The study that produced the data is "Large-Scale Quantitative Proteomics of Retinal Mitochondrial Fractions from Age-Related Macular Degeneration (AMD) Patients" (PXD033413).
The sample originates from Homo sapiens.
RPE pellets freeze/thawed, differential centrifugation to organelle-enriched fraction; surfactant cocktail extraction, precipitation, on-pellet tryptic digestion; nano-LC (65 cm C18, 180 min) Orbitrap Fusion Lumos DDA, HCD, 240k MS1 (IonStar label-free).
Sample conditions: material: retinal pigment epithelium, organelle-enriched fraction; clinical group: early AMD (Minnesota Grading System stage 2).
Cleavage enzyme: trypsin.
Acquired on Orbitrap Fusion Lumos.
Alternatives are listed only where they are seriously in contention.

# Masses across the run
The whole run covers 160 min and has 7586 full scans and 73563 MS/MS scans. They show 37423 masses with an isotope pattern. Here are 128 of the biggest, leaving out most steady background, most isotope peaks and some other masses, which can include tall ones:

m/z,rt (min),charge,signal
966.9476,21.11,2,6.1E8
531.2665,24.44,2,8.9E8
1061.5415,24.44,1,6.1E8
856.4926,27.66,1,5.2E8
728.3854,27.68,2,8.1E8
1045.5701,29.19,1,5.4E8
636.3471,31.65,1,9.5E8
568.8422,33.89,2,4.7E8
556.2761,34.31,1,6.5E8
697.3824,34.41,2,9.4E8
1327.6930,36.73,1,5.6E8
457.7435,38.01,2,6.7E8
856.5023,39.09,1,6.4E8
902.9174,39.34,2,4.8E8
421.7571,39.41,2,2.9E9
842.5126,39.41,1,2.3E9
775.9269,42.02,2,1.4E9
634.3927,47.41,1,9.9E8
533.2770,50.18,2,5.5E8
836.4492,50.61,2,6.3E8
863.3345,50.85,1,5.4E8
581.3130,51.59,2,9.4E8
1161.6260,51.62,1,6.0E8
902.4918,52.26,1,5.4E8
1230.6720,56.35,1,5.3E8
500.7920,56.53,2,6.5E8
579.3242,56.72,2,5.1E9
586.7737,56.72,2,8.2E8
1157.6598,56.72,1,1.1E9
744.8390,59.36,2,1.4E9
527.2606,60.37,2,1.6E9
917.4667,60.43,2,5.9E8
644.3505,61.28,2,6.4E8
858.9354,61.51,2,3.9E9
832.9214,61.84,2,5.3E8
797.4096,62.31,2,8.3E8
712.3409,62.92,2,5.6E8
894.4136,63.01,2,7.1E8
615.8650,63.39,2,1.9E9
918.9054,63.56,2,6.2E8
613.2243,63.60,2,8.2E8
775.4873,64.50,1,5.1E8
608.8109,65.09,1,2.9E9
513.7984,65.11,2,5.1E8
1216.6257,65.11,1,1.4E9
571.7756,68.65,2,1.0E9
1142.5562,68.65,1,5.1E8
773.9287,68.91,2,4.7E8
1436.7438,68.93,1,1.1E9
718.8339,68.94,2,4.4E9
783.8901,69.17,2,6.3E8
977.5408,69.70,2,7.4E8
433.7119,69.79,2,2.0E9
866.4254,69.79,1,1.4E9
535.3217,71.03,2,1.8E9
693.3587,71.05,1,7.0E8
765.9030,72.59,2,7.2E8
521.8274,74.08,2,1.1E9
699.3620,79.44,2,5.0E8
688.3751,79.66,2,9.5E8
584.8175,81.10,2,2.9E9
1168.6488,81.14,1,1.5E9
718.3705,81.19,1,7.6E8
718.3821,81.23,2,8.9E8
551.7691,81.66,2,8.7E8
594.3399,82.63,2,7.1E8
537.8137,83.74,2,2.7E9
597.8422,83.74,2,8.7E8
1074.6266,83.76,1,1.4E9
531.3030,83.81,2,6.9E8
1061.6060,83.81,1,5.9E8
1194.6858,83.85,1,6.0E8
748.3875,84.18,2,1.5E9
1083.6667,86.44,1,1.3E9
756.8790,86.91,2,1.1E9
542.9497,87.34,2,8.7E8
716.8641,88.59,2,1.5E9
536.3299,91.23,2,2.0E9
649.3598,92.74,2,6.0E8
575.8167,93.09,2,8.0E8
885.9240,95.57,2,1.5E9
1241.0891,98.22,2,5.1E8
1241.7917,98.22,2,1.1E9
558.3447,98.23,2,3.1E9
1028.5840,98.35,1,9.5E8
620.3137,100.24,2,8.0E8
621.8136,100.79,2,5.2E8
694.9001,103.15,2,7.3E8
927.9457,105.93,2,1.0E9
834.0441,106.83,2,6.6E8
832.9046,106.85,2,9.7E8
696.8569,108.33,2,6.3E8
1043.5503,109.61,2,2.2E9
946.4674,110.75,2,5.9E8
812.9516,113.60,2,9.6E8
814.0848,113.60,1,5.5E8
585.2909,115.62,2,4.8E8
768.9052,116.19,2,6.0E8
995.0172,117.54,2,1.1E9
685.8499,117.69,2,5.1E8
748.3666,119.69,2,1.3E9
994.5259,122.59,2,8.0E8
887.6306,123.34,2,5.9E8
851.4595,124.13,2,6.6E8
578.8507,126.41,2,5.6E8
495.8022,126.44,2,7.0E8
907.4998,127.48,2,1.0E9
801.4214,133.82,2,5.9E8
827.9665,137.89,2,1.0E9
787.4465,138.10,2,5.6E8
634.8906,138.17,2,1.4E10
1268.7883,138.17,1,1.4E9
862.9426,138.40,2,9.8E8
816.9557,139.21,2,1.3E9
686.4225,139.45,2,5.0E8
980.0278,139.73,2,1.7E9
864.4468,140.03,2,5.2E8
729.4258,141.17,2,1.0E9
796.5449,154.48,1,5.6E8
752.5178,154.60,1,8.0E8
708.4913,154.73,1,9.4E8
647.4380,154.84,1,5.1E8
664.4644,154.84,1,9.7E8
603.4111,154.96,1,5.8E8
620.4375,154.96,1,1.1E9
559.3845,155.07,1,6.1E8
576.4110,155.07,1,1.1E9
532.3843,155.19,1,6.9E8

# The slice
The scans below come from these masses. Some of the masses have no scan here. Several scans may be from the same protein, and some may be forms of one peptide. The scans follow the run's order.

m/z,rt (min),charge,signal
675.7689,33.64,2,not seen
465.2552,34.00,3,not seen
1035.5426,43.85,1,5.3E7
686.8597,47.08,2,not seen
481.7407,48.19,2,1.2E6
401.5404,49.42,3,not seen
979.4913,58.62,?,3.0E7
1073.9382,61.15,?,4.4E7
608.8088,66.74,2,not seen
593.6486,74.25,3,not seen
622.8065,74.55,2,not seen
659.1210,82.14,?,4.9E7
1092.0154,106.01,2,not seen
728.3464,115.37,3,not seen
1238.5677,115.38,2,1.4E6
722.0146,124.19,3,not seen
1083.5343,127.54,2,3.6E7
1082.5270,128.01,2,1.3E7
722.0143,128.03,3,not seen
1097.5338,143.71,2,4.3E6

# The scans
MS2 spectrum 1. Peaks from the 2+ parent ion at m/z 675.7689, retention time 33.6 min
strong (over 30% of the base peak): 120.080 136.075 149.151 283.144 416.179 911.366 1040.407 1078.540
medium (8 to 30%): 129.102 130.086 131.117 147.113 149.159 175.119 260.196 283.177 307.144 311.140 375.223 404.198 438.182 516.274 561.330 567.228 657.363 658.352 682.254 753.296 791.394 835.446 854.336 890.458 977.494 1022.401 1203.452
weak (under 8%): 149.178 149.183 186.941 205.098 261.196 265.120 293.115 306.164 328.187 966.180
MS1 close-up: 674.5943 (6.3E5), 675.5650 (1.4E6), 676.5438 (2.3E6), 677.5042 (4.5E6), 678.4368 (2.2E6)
Interpretation: FYEGTADEMC[Carbamidomethyl]K
Match probability: 0.99
Protein: Hydroxyacylglutathione hydrolase, mitochondrial (HAGH, Q16775)
Assignments: 120.08 immonium F; 129.10 y1-H2O; 130.09 y1-NH3; 136.08 immonium Y; 147.11 y1; 265.12 internal YE-CO; 283.14 a2; 293.12 internal YE; 307.14 y2; 311.14 b2; 438.18 y3; 567.23 y4; 682.25 y5; 753.30 y6; 854.34 y7; 911.37 y8; 1022.40 y9-H2O; 1040.41 y9; 1203.45 y10

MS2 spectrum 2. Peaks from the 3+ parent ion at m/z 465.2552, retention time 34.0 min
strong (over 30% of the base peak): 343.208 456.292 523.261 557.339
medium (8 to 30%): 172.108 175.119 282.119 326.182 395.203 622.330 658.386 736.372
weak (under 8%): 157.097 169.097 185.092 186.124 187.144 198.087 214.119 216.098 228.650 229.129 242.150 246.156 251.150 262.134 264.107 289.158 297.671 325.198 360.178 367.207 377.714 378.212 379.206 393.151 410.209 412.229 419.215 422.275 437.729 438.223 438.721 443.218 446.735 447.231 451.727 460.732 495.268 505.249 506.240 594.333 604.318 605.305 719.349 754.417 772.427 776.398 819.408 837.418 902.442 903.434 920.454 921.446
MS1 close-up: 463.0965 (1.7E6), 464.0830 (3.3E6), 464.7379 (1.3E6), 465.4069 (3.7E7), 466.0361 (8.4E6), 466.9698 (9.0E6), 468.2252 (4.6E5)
Interpretation: SGHLQVNTTLPAR
Match probability: 0.99
Protein: RPE-retinal G protein-coupled receptor (RGR, P47804)
Assignments: 169.10 internal PA; 172.11 y3++; 175.12 y1; 186.12 internal VN-CO; 198.09 internal NT-H2O; 214.12 internal VN; 216.10 internal NT; 228.65 y4++; 229.13 y2-NH3; 242.15 internal LQ; 246.16 y2; 251.15 internal HL; 262.13 b5++; 264.11 b3-H2O; 282.12 b3; 325.20 y3-H2O; 326.18 y3-NH3; 343.21 y3; 360.18 b7-NH3++; 367.21 a4; 377.71 y7-H2O++; 379.21 internal HLQ; 395.20 b4; 410.21 b8-H2O++; 419.22 b8++; 456.29 y4; 460.73 b9-H2O++; 495.27 a5; 505.25 b5-H2O; 506.24 b5-NH3; 523.26 b5; 557.34 y5; 594.33 a6; 604.32 b6-H2O; 605.31 b6-NH3; 622.33 b6; 658.39 y6; 719.35 b7-NH3; 736.37 b7; 754.42 y7-H2O; 772.43 y7; 819.41 b8-H2O; 837.42 b8; 920.45 b9-H2O; 921.45 b9-NH3

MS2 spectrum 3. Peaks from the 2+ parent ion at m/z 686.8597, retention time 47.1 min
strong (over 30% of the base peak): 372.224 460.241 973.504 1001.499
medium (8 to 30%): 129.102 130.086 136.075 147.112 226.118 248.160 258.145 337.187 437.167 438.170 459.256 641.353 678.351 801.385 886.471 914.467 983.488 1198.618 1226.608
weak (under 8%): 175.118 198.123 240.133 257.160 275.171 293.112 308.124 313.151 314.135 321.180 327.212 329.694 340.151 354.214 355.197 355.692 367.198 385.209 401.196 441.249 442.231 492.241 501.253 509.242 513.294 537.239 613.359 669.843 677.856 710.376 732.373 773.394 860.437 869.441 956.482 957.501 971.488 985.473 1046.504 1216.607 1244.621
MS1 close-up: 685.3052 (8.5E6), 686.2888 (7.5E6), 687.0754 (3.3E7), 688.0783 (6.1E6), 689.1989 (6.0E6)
Interpretation: RGIWQC[Carbamidomethyl]LSPQK
Match probability: 0.99
Protein: RPE-retinal G protein-coupled receptor (RGR, P47804)
Assignments: 129.10 y1-H2O; 130.09 y1-NH3; 147.11 y1; 198.12 internal PQ-CO; 226.12 internal PQ; 257.16 y2-H2O; 258.15 y2-NH3; 275.17 y2; 313.15 internal SPQ; 321.18 b5++; 327.21 b3; 354.21 y3-H2O; 355.20 y3-NH3; 372.22 y3; 401.20 b6++; 441.25 y4-H2O; 442.23 y4-NH3; 459.26 y4; 492.24 b8-H2O++; 501.25 b8++; 513.29 b4; 613.36 a5; 641.35 b5; 677.86 precursor-H2O++; 678.35 precursor-NH3++; 732.37 y6; 801.39 b6; 860.44 y7; 886.47 a7; 914.47 b7; 973.50 a8; 983.49 b8-H2O; 1001.50 b8; 1046.50 y8; 1198.62 y10-H2O; 1216.61 y10; 1226.61 b10

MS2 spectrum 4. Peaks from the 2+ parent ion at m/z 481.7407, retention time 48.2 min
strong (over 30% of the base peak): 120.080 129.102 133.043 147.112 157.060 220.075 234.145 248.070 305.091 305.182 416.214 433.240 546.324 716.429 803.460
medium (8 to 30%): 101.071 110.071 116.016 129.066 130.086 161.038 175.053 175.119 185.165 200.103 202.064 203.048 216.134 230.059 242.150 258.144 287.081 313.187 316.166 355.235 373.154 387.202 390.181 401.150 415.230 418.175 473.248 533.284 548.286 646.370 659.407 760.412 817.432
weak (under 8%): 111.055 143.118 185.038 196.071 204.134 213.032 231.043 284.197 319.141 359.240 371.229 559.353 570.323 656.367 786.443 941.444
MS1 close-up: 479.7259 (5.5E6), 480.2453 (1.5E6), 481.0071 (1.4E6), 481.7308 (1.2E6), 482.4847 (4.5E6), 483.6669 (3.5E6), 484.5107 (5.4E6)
Interpretation: VN[Ammonia-loss]FAMNVGK
Match probability: 0.15
Other contenders: QLWDWSK, probability 0.15
Protein: Pyruvate kinase PKM (PKM, P14618), if the peptide is right
Assignments, taking the likeliest candidate: 120.08 immonium F; 129.10 y1-H2O; 130.09 y1-NH3; 147.11 y1; 204.13 y2; 316.17 a3; 548.29 y5

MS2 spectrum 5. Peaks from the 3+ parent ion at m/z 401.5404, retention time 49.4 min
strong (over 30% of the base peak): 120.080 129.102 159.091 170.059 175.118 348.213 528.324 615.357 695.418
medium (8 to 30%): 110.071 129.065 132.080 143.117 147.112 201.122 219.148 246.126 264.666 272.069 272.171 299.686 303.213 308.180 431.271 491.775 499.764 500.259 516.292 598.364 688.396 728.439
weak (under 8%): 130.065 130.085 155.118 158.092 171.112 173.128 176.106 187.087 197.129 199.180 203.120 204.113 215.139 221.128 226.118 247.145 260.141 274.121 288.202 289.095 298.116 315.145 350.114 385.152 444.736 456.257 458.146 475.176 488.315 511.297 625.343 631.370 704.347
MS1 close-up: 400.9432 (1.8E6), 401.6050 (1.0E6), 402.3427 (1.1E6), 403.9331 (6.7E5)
Interpretation: WQC[Carbamidomethyl]LSPQKR
Match probability: 0.99
Protein: RPE-retinal G protein-coupled receptor (RGR, P47804)
Assignments: 158.09 y1-NH3; 159.09 immonium W; 175.12 y1; 264.67 y4++; 298.12 b2-NH3; 303.21 y2; 308.18 y5++; 315.15 b2; 431.27 y3; 444.74 y7++; 458.15 b3-NH3; 475.18 b3; 499.76 y8-H2O++; 500.26 y8-NH3++; 511.30 y4-NH3; 528.32 y4; 615.36 y5; 728.44 y6

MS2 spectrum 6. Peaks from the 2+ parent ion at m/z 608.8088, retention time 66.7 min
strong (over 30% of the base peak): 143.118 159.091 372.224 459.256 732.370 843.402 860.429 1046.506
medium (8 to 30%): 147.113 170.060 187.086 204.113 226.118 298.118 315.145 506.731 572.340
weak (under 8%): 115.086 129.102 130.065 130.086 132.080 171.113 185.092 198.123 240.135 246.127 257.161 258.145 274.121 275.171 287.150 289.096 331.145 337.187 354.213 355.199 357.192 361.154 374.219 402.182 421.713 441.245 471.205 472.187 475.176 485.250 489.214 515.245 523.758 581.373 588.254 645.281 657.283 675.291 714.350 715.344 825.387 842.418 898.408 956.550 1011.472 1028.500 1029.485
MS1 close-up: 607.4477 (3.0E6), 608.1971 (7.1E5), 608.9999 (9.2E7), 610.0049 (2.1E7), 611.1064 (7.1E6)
Against scan 3, this peptide measures about 156.10 Da lighter. Recurring here: scan 3's y1, y2, y3, y4, y6, y7 and y8. Moved by the same mass: scan 3's b3 to 171.11 (b2 here), b4 to 357.19 (b3 here), b5 to 485.25 (b4 here), b6 to 645.28 (b5 here).
Interpretation: GIWQC[Carbamidomethyl]LSPQK
Match probability: 0.99
Protein: RPE-retinal G protein-coupled receptor (RGR, P47804)
Assignments: 129.10 y1-H2O; 130.09 y1-NH3; 143.12 a2; 147.11 y1; 159.09 immonium W; 171.11 b2; 185.09 internal SP; 198.12 internal PQ-CO; 226.12 internal PQ; 246.13 internal C[Carbamidomethyl]L-CO; 257.16 y2-H2O; 258.15 y2-NH3; 274.12 internal C[Carbamidomethyl]L; 275.17 y2; 287.15 internal WQ-CO; 289.10 internal QC[Carbamidomethyl]; 315.15 internal WQ; 354.21 y3-H2O; 355.20 y3-NH3; 357.19 b3; 361.15 internal C[Carbamidomethyl]LS; 372.22 y3; 402.18 internal QC[Carbamidomethyl]L; 421.71 y7-H2O++; 441.25 y4-H2O; 459.26 y4; 475.18 internal WQC[Carbamidomethyl]; 485.25 b4; 489.21 internal QC[Carbamidomethyl]LS; 515.25 y8-NH3++; 523.76 y8++; 572.34 y5; 645.28 b5; 715.34 y6-NH3; 732.37 y6; 842.42 y7-H2O; 843.40 y7-NH3; 860.43 y7; 1028.50 y8-H2O; 1029.49 y8-NH3; 1046.51 y8

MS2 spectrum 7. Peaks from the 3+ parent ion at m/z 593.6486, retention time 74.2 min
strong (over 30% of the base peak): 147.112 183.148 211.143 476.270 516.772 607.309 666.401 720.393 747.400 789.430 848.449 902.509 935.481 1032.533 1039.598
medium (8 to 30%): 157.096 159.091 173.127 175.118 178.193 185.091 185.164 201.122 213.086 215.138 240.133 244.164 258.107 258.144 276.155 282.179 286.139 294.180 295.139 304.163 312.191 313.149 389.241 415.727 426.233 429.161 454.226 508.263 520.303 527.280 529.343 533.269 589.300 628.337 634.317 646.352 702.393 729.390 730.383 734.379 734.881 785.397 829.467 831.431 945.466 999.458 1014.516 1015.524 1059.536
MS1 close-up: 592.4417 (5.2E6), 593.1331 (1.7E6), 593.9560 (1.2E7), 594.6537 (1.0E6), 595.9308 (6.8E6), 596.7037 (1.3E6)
Interpretation: FKEQLTPSQIMSLEK
Match probability: 0.99
Protein: Transcription factor A, mitochondrial (TFAM, Q00059)
Assignments: 147.11 y1; 157.10 internal PS-CO; 173.13 internal SL-CO; 185.09 internal PS; 201.12 internal SL; 215.14 internal LT; 258.11 internal EQ; 258.14 y2-H2O; 276.16 y2; 286.14 internal TPS; 294.18 internal LTP-H2O; 295.14 internal PSQ-H2O; 312.19 internal LTP; 313.15 internal PSQ; 389.24 y3; 415.73 y7-H2O++; 426.23 internal PSQI; 476.27 y4; 508.26 y9-NH3++; 516.77 y9++; 533.27 b4; 589.30 y5-H2O; 607.31 y5; 628.34 b5-H2O; 646.35 b5; 720.39 y6; 729.39 b6-H2O; 747.40 b6; 831.43 y7-NH3; 848.45 y7; 935.48 y8; 1014.52 y9-H2O; 1015.52 y9-H2O iso1; 1032.53 y9; 1059.54 b9

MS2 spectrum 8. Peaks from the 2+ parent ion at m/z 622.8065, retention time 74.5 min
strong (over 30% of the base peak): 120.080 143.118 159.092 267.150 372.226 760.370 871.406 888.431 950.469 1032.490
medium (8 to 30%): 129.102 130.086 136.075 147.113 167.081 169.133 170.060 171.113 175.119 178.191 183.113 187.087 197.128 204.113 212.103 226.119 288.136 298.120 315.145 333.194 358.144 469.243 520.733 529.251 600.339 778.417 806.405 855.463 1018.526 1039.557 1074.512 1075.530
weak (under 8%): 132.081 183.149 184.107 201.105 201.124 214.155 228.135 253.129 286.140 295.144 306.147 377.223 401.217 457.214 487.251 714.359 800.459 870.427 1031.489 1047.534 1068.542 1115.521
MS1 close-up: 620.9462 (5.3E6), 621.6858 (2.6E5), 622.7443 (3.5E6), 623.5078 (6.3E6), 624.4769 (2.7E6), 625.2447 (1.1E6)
Against scan 6, the neutral mass is about 28.00 Da heavier. The peaks in common include that scan's b2, y1 and y3. Moved by the same mass: scan 6's y4 to 487.25, y5 to 600.34, y6 to 760.37, y7 to 888.43, y8 to 1074.51.
Interpretation: GIWQC[Carbamidomethyl]LS[Formyl]PQK
Match probability: 0.90
Protein: RPE-retinal G protein-coupled receptor (RGR, P47804)
Assignments: 129.10 y1-H2O; 130.09 y1-NH3; 143.12 a2; 147.11 y1; 159.09 immonium W; 171.11 b2; 226.12 internal PQ; 315.15 internal WQ; 372.23 y3; 469.24 y4-H2O; 487.25 y4; 529.25 y8-NH3++; 600.34 y5; 760.37 y6; 870.43 y7-H2O; 871.41 y7-NH3; 888.43 y7; 1074.51 y8

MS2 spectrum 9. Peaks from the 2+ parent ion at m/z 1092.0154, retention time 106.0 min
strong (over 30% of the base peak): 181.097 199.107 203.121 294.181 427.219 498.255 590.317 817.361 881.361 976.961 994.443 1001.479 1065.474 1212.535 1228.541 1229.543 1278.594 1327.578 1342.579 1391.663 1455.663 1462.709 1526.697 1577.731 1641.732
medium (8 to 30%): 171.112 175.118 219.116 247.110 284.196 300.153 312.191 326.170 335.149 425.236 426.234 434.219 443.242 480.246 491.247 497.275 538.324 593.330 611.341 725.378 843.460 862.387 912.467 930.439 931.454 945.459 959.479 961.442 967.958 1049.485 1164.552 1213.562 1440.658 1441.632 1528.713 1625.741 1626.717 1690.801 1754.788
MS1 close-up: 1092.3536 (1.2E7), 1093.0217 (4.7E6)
Interpretation: MVPTIN[Deamidated]AINYALGNEM[Oxidation]VC[Carbamidomethyl]R
Match probability: 0.99
Protein: RPE-retinal G protein-coupled receptor (RGR, P47804)
Assignments: 175.12 y1; 203.12 a2; 294.18 internal PTI-H2O; 300.15 internal IN[Deamidated]A; 312.19 internal PTI; 335.15 y2; 427.22 internal PTIN[Deamidated]; 434.22 y3; 498.26 internal PTIN[Deamidated]A; 611.34 internal PTIN[Deamidated]AI; 817.36 y7-CH4SO; 881.36 y7; 930.44 y8-CH4SO; 967.96 y17-H2O++; 976.96 y17++; 994.44 y8; 1001.48 y9-CH4SO; 1065.47 y9; 1228.54 y10; 1229.54 y10 iso1; 1342.58 y11; 1391.66 y12-CH4SO; 1455.66 y12; 1462.71 y13-CH4SO; 1526.70 y13; 1577.73 y14-CH4SO; 1641.73 y14; 1754.79 y15

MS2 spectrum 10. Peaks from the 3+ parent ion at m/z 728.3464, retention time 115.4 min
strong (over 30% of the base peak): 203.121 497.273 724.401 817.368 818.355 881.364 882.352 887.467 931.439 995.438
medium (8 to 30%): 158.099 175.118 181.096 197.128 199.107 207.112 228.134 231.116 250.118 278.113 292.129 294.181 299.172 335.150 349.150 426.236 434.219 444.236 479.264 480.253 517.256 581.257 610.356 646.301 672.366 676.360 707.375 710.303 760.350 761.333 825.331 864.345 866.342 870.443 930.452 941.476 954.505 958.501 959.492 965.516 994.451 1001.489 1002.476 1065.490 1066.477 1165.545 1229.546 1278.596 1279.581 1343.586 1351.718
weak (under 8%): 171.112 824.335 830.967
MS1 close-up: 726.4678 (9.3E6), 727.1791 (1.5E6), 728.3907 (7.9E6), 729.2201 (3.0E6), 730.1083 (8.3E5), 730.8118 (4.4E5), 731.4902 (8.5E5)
Same neutral mass as scan 9, in a different charge state, but 9 min later. A modification may sit on another residue here, which would move the fragments between the two sites. The peaks in common include that scan's y1, y2 and y3.
Interpretation: MVPTINAINYALGN[Deamidated]EM[Oxidation]VC[Carbamidomethyl]R
Match probability: 0.98
Protein: RPE-retinal G protein-coupled receptor (RGR, P47804)
Assignments: 175.12 y1; 203.12 a2; 231.12 b2; 299.17 internal INA; 335.15 y2; 426.24 internal PTIN; 434.22 y3; 497.27 internal PTINA; 517.26 y4-CH4SO; 581.26 y4; 646.30 y5-CH4SO; 710.30 y5; 761.33 y6-CH4SO; 818.36 y7-CH4SO; 825.33 y6; 864.35 y7-H2O; 882.35 y7; 931.44 y8-CH4SO; 954.51 b9; 995.44 y8; 1002.48 y9-CH4SO; 1066.48 y9; 1165.55 y10-CH4SO; 1229.55 y10; 1279.58 y11-CH4SO; 1343.59 y11

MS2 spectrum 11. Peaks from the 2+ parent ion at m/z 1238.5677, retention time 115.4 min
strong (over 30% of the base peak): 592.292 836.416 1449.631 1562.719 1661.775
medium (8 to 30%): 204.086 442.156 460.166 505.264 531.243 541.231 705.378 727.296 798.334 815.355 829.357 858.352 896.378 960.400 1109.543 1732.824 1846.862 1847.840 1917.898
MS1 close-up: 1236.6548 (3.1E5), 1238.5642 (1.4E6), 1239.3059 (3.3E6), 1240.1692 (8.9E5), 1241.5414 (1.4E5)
Interpretation: AEGSDVANAVLD[Dehydrated]GADC[Carbamidomethyl]IMLSGETAK
Match probability: 0.45
Other contenders: AEGSDVANAVLDGAD[Dehydrated]C[Carbamidomethyl]IMLSGETAK, probability 0.40
Protein: Pyruvate kinase PKM (PKM, P14618)
Assignments, taking the likeliest candidate: 442.16 b5-H2O; 460.17 b5; 505.26 y5; 541.23 b6-H2O; 592.29 y6; 705.38 y7; 727.30 b8-NH3; 798.33 b9-NH3; 815.36 b9; 836.42 y8; 1109.54 y10; 1449.63 y14; 1562.72 y15; 1661.78 y16; 1732.82 y17; 1846.86 y18; 1917.90 y19

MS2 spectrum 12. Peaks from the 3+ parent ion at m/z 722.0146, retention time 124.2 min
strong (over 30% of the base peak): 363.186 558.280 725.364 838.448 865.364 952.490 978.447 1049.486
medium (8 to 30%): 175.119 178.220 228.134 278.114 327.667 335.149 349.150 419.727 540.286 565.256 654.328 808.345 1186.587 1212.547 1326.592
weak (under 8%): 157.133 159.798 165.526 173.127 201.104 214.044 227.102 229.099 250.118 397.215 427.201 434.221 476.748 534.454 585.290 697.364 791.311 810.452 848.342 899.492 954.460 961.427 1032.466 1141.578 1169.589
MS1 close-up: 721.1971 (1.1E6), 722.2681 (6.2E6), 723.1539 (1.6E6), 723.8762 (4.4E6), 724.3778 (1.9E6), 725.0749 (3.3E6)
Relative to scan 9, the neutral mass is about 18.99 Da lighter. Shared peaks include that scan's y1, y2 and y3.
Interpretation: M[Oxidation]VPT[Dehydrated]INAINYALGNEMVC[Carbamidomethyl]R
Match probability: 0.75
Protein: RPE-retinal G protein-coupled receptor (RGR, P47804), if the peptide is right
Assignments: 175.12 y1; 228.13 internal IN; 229.10 b2-H2O; 250.12 internal NY-CO; 278.11 internal NY; 335.15 y2; 349.15 internal NYA; 427.20 b4; 434.22 y3; 540.29 b5; 565.26 y4; 654.33 b6; 725.36 b7; 791.31 y6-NH3; 808.35 y6; 810.45 a8; 838.45 b8; 848.34 y7-NH3; 865.36 y7; 952.49 b9; 961.43 y8-NH3; 978.45 y8; 1032.47 y9-NH3; 1049.49 y9; 1186.59 b11; 1212.55 y10; 1326.59 y11

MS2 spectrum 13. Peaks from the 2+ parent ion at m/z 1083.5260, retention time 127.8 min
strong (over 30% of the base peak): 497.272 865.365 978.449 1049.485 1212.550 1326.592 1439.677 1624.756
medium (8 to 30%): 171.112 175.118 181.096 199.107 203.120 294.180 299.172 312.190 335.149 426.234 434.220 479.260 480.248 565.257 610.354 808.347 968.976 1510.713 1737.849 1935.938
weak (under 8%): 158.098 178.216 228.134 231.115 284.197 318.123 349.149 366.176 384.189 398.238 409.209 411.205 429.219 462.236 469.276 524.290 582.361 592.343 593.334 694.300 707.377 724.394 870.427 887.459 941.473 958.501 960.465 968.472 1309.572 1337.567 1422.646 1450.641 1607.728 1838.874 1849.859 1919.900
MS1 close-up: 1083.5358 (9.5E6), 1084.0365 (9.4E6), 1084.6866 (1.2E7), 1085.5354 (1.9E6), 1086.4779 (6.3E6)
Relative to scan 9, the neutral mass is about 16.98 Da lighter. Shared peaks include scan 9's y1, y2 and y3. Moved by the same mass, divided by the ion's charge: scan 9's y14 to 1624.76, y17++ to 968.47.
Interpretation: MVPTINAINYALGNEMVC[Carbamidomethyl]R
Match probability: 0.99
Protein: RPE-retinal G protein-coupled receptor (RGR, P47804)
Assignments: 171.11 internal LG; 175.12 y1; 181.10 internal PT-H2O; 199.11 internal PT; 203.12 a2; 228.13 internal IN; 231.12 b2; 294.18 internal PTI-H2O; 299.17 internal INA; 312.19 internal PTI; 318.12 y2-NH3; 335.15 y2; 349.15 internal NYA; 411.21 b4-H2O; 426.23 internal PTIN; 429.22 b4; 434.22 y3; 462.24 internal AINY; 497.27 internal PTINA; 524.29 b5-H2O; 565.26 y4; 610.35 internal PTINAI; 694.30 y5; 808.35 y6; 865.37 y7; 968.47 y17++; 968.98 y17++ iso1; 978.45 y8; 1049.49 y9; 1212.55 y10; 1309.57 y11-NH3; 1326.59 y11; 1422.65 y12-NH3; 1439.68 y12; 1510.71 y13; 1607.73 y14-NH3; 1624.76 y14; 1737.85 y15; 1838.87 y16; 1935.94 y17

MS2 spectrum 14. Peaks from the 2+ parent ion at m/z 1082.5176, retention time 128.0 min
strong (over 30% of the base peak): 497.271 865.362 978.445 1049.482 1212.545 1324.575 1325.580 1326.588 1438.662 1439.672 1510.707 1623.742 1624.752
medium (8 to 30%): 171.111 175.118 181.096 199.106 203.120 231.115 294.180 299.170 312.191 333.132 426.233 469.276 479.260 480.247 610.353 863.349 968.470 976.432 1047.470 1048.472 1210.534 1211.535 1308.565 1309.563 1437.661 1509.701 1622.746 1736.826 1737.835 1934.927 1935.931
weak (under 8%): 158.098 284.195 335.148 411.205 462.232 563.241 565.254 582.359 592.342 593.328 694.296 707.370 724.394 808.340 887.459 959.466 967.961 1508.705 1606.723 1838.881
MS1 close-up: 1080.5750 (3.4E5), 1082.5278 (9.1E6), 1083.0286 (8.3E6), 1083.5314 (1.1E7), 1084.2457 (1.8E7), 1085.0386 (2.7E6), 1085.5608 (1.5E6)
Relative to scan 13, this peptide measures about 2.02 Da lighter. Shared peaks include scan 13's b2, y1 and y2. Moved by the same mass: that scan's y7 to 863.35, y8 to 976.43, y9 to 1047.47, y10 to 1210.53, y11 to 1324.58.
Interpretation: MVPTINAINYALGNE[Dehydrated]M[Oxidation]VC[Carbamidomethyl]R
Match probability: 0.70
Protein: RPE-retinal G protein-coupled receptor (RGR, P47804), if the peptide is right
Assignments: 175.12 y1; 203.12 a2; 231.12 b2; 335.15 y2; 411.21 b4-H2O; 563.24 y4-H2O; 863.35 y7; 976.43 y8; 1047.47 y9; 1048.47 y9 iso1; 1210.53 y10; 1211.54 y10 iso1; 1324.58 y11; 1437.66 y12; 1508.71 y13; 1622.75 y14

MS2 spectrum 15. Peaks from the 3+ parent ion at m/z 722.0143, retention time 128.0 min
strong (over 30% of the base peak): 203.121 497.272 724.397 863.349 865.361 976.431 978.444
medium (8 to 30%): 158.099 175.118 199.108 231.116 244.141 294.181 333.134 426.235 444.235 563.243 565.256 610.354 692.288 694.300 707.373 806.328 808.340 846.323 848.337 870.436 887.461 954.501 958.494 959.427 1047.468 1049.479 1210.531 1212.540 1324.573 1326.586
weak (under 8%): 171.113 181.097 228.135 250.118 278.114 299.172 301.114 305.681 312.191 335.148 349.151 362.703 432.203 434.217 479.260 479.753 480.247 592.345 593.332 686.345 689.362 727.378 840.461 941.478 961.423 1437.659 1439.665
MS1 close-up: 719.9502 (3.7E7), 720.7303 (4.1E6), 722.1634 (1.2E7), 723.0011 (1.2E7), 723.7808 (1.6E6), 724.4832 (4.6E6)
Relative to scan 13, this peptide measures about 2.02 Da lighter. Recurring here: scan 13's b2, y1, y2 and y3. Moved by the same mass: scan 13's y5 to 692.29, y6 to 806.33, y7 to 863.35, y8 to 976.43, y9 to 1047.47.
Interpretation: MVPTINAINYALGNE[Dehydrated]M[Oxidation]VC[Carbamidomethyl]R
Match probability: 0.85
Protein: RPE-retinal G protein-coupled receptor (RGR, P47804)
Assignments: 171.11 internal LG; 175.12 y1; 181.10 internal PT-H2O; 199.11 internal PT; 203.12 a2; 228.14 internal IN; 231.12 b2; 250.12 internal NY-CO; 278.11 internal NY; 294.18 internal PTI-H2O; 299.17 internal INA; 312.19 internal PTI; 335.15 y2; 349.15 internal NYA; 426.24 internal PTIN; 434.22 y3; 497.27 internal PTINA; 563.24 y4-H2O; 610.35 internal PTINAI; 692.29 y5; 727.38 b7; 806.33 y6; 840.46 b8; 846.32 y7-NH3; 863.35 y7; 954.50 b9; 976.43 y8; 1047.47 y9; 1210.53 y10; 1324.57 y11; 1437.66 y12

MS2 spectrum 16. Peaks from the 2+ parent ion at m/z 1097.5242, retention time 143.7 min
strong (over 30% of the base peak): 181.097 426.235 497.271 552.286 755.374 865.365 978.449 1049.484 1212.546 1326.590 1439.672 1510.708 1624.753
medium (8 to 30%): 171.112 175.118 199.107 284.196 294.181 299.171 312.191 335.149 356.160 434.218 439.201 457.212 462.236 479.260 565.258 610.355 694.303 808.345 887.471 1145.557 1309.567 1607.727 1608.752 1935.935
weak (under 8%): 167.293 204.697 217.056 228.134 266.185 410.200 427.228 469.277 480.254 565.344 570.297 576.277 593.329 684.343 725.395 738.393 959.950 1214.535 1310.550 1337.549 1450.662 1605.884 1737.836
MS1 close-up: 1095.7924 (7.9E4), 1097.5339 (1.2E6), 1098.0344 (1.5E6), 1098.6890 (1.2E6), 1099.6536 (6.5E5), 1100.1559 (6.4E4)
Against scan 13, this peptide measures about 28.00 Da heavier. The peaks in common include that scan's y9, y10, y11, y12, y13, y14, y15 and y17. Shifted by that mass: scan 13's b4 to 457.21.
Interpretation: [Formyl]-MVPTINAINYALGNEMVC[Carbamidomethyl]R
Match probability: 0.85
Protein: RPE-retinal G protein-coupled receptor (RGR, P47804)
Assignments: 171.11 internal LG; 175.12 y1; 181.10 internal PT-H2O; 199.11 internal PT; 228.13 internal IN; 294.18 internal PTI-H2O; 299.17 internal INA; 312.19 internal PTI; 335.15 y2; 356.16 b3; 426.24 internal PTIN; 434.22 y3; 439.20 b4-H2O; 457.21 b4; 462.24 internal AINY; 497.27 internal PTINA; 552.29 b5-H2O; 565.26 y4; 570.30 b5; 610.36 internal PTINAI; 684.34 b6; 694.30 y5; 755.37 b7; 808.35 y6; 865.37 y7; 959.95 y17-NH3++; 978.45 y8; 1049.48 y9; 1145.56 b10; 1212.55 y10; 1309.57 y11-NH3; 1326.59 y11; 1439.67 y12; 1510.71 y13; 1607.73 y14-NH3; 1624.75 y14; 1737.84 y15; 1935.94 y17

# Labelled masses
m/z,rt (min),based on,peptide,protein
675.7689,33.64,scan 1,FYEGTADEMC[Carbamidomethyl]K,HAGH
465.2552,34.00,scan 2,SGHLQVNTTLPAR,RGR
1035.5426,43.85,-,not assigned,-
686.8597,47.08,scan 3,RGIWQC[Carbamidomethyl]LSPQK,RGR
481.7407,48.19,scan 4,VN[Ammonia-loss]FAMNVGK (only a guess),"PKM, if the peptide is right"
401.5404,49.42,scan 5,WQC[Carbamidomethyl]LSPQKR,RGR
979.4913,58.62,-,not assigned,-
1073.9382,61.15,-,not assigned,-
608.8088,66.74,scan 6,GIWQC[Carbamidomethyl]LSPQK,RGR
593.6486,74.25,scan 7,FKEQLTPSQIMSLEK,TFAM
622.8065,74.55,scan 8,GIWQC[Carbamidomethyl]LS[Formyl]PQK,RGR
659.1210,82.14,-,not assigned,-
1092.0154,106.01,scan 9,MVPTIN[Deamidated]AINYALGNEM[Oxidation]VC[Carbamidomethyl]R,RGR
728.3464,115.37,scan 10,MVPTINAINYALGN[Deamidated]EM[Oxidation]VC[Carbamidomethyl]R,RGR
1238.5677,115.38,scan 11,AEGSDVANAVLD[Dehydrated]GADC[Carbamidomethyl]IMLSGETAK (site uncertain),PKM
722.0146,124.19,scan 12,M[Oxidation]VPT[Dehydrated]INAINYALGNEMVC[Carbamidomethyl]R (uncertain),"RGR, if the peptide is right"
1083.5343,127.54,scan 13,MVPTINAINYALGNEMVC[Carbamidomethyl]R,RGR
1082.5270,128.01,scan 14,MVPTINAINYALGNE[Dehydrated]M[Oxidation]VC[Carbamidomethyl]R (uncertain),"RGR, if the peptide is right"
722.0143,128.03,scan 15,MVPTINAINYALGNE[Dehydrated]M[Oxidation]VC[Carbamidomethyl]R,RGR
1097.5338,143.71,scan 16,[Formyl]-MVPTINAINYALGNEMVC[Carbamidomethyl]R,RGR

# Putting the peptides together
- Scans 2, 3, 5, 6, 8, 9, 10, 13, 15 and 16: 5 peptides of RPE-retinal G protein-coupled receptor (RGR, P47804). These scans cover residues 206-218 and 256-285 of its 291 residues. Scans 12 and 14 may belong here too.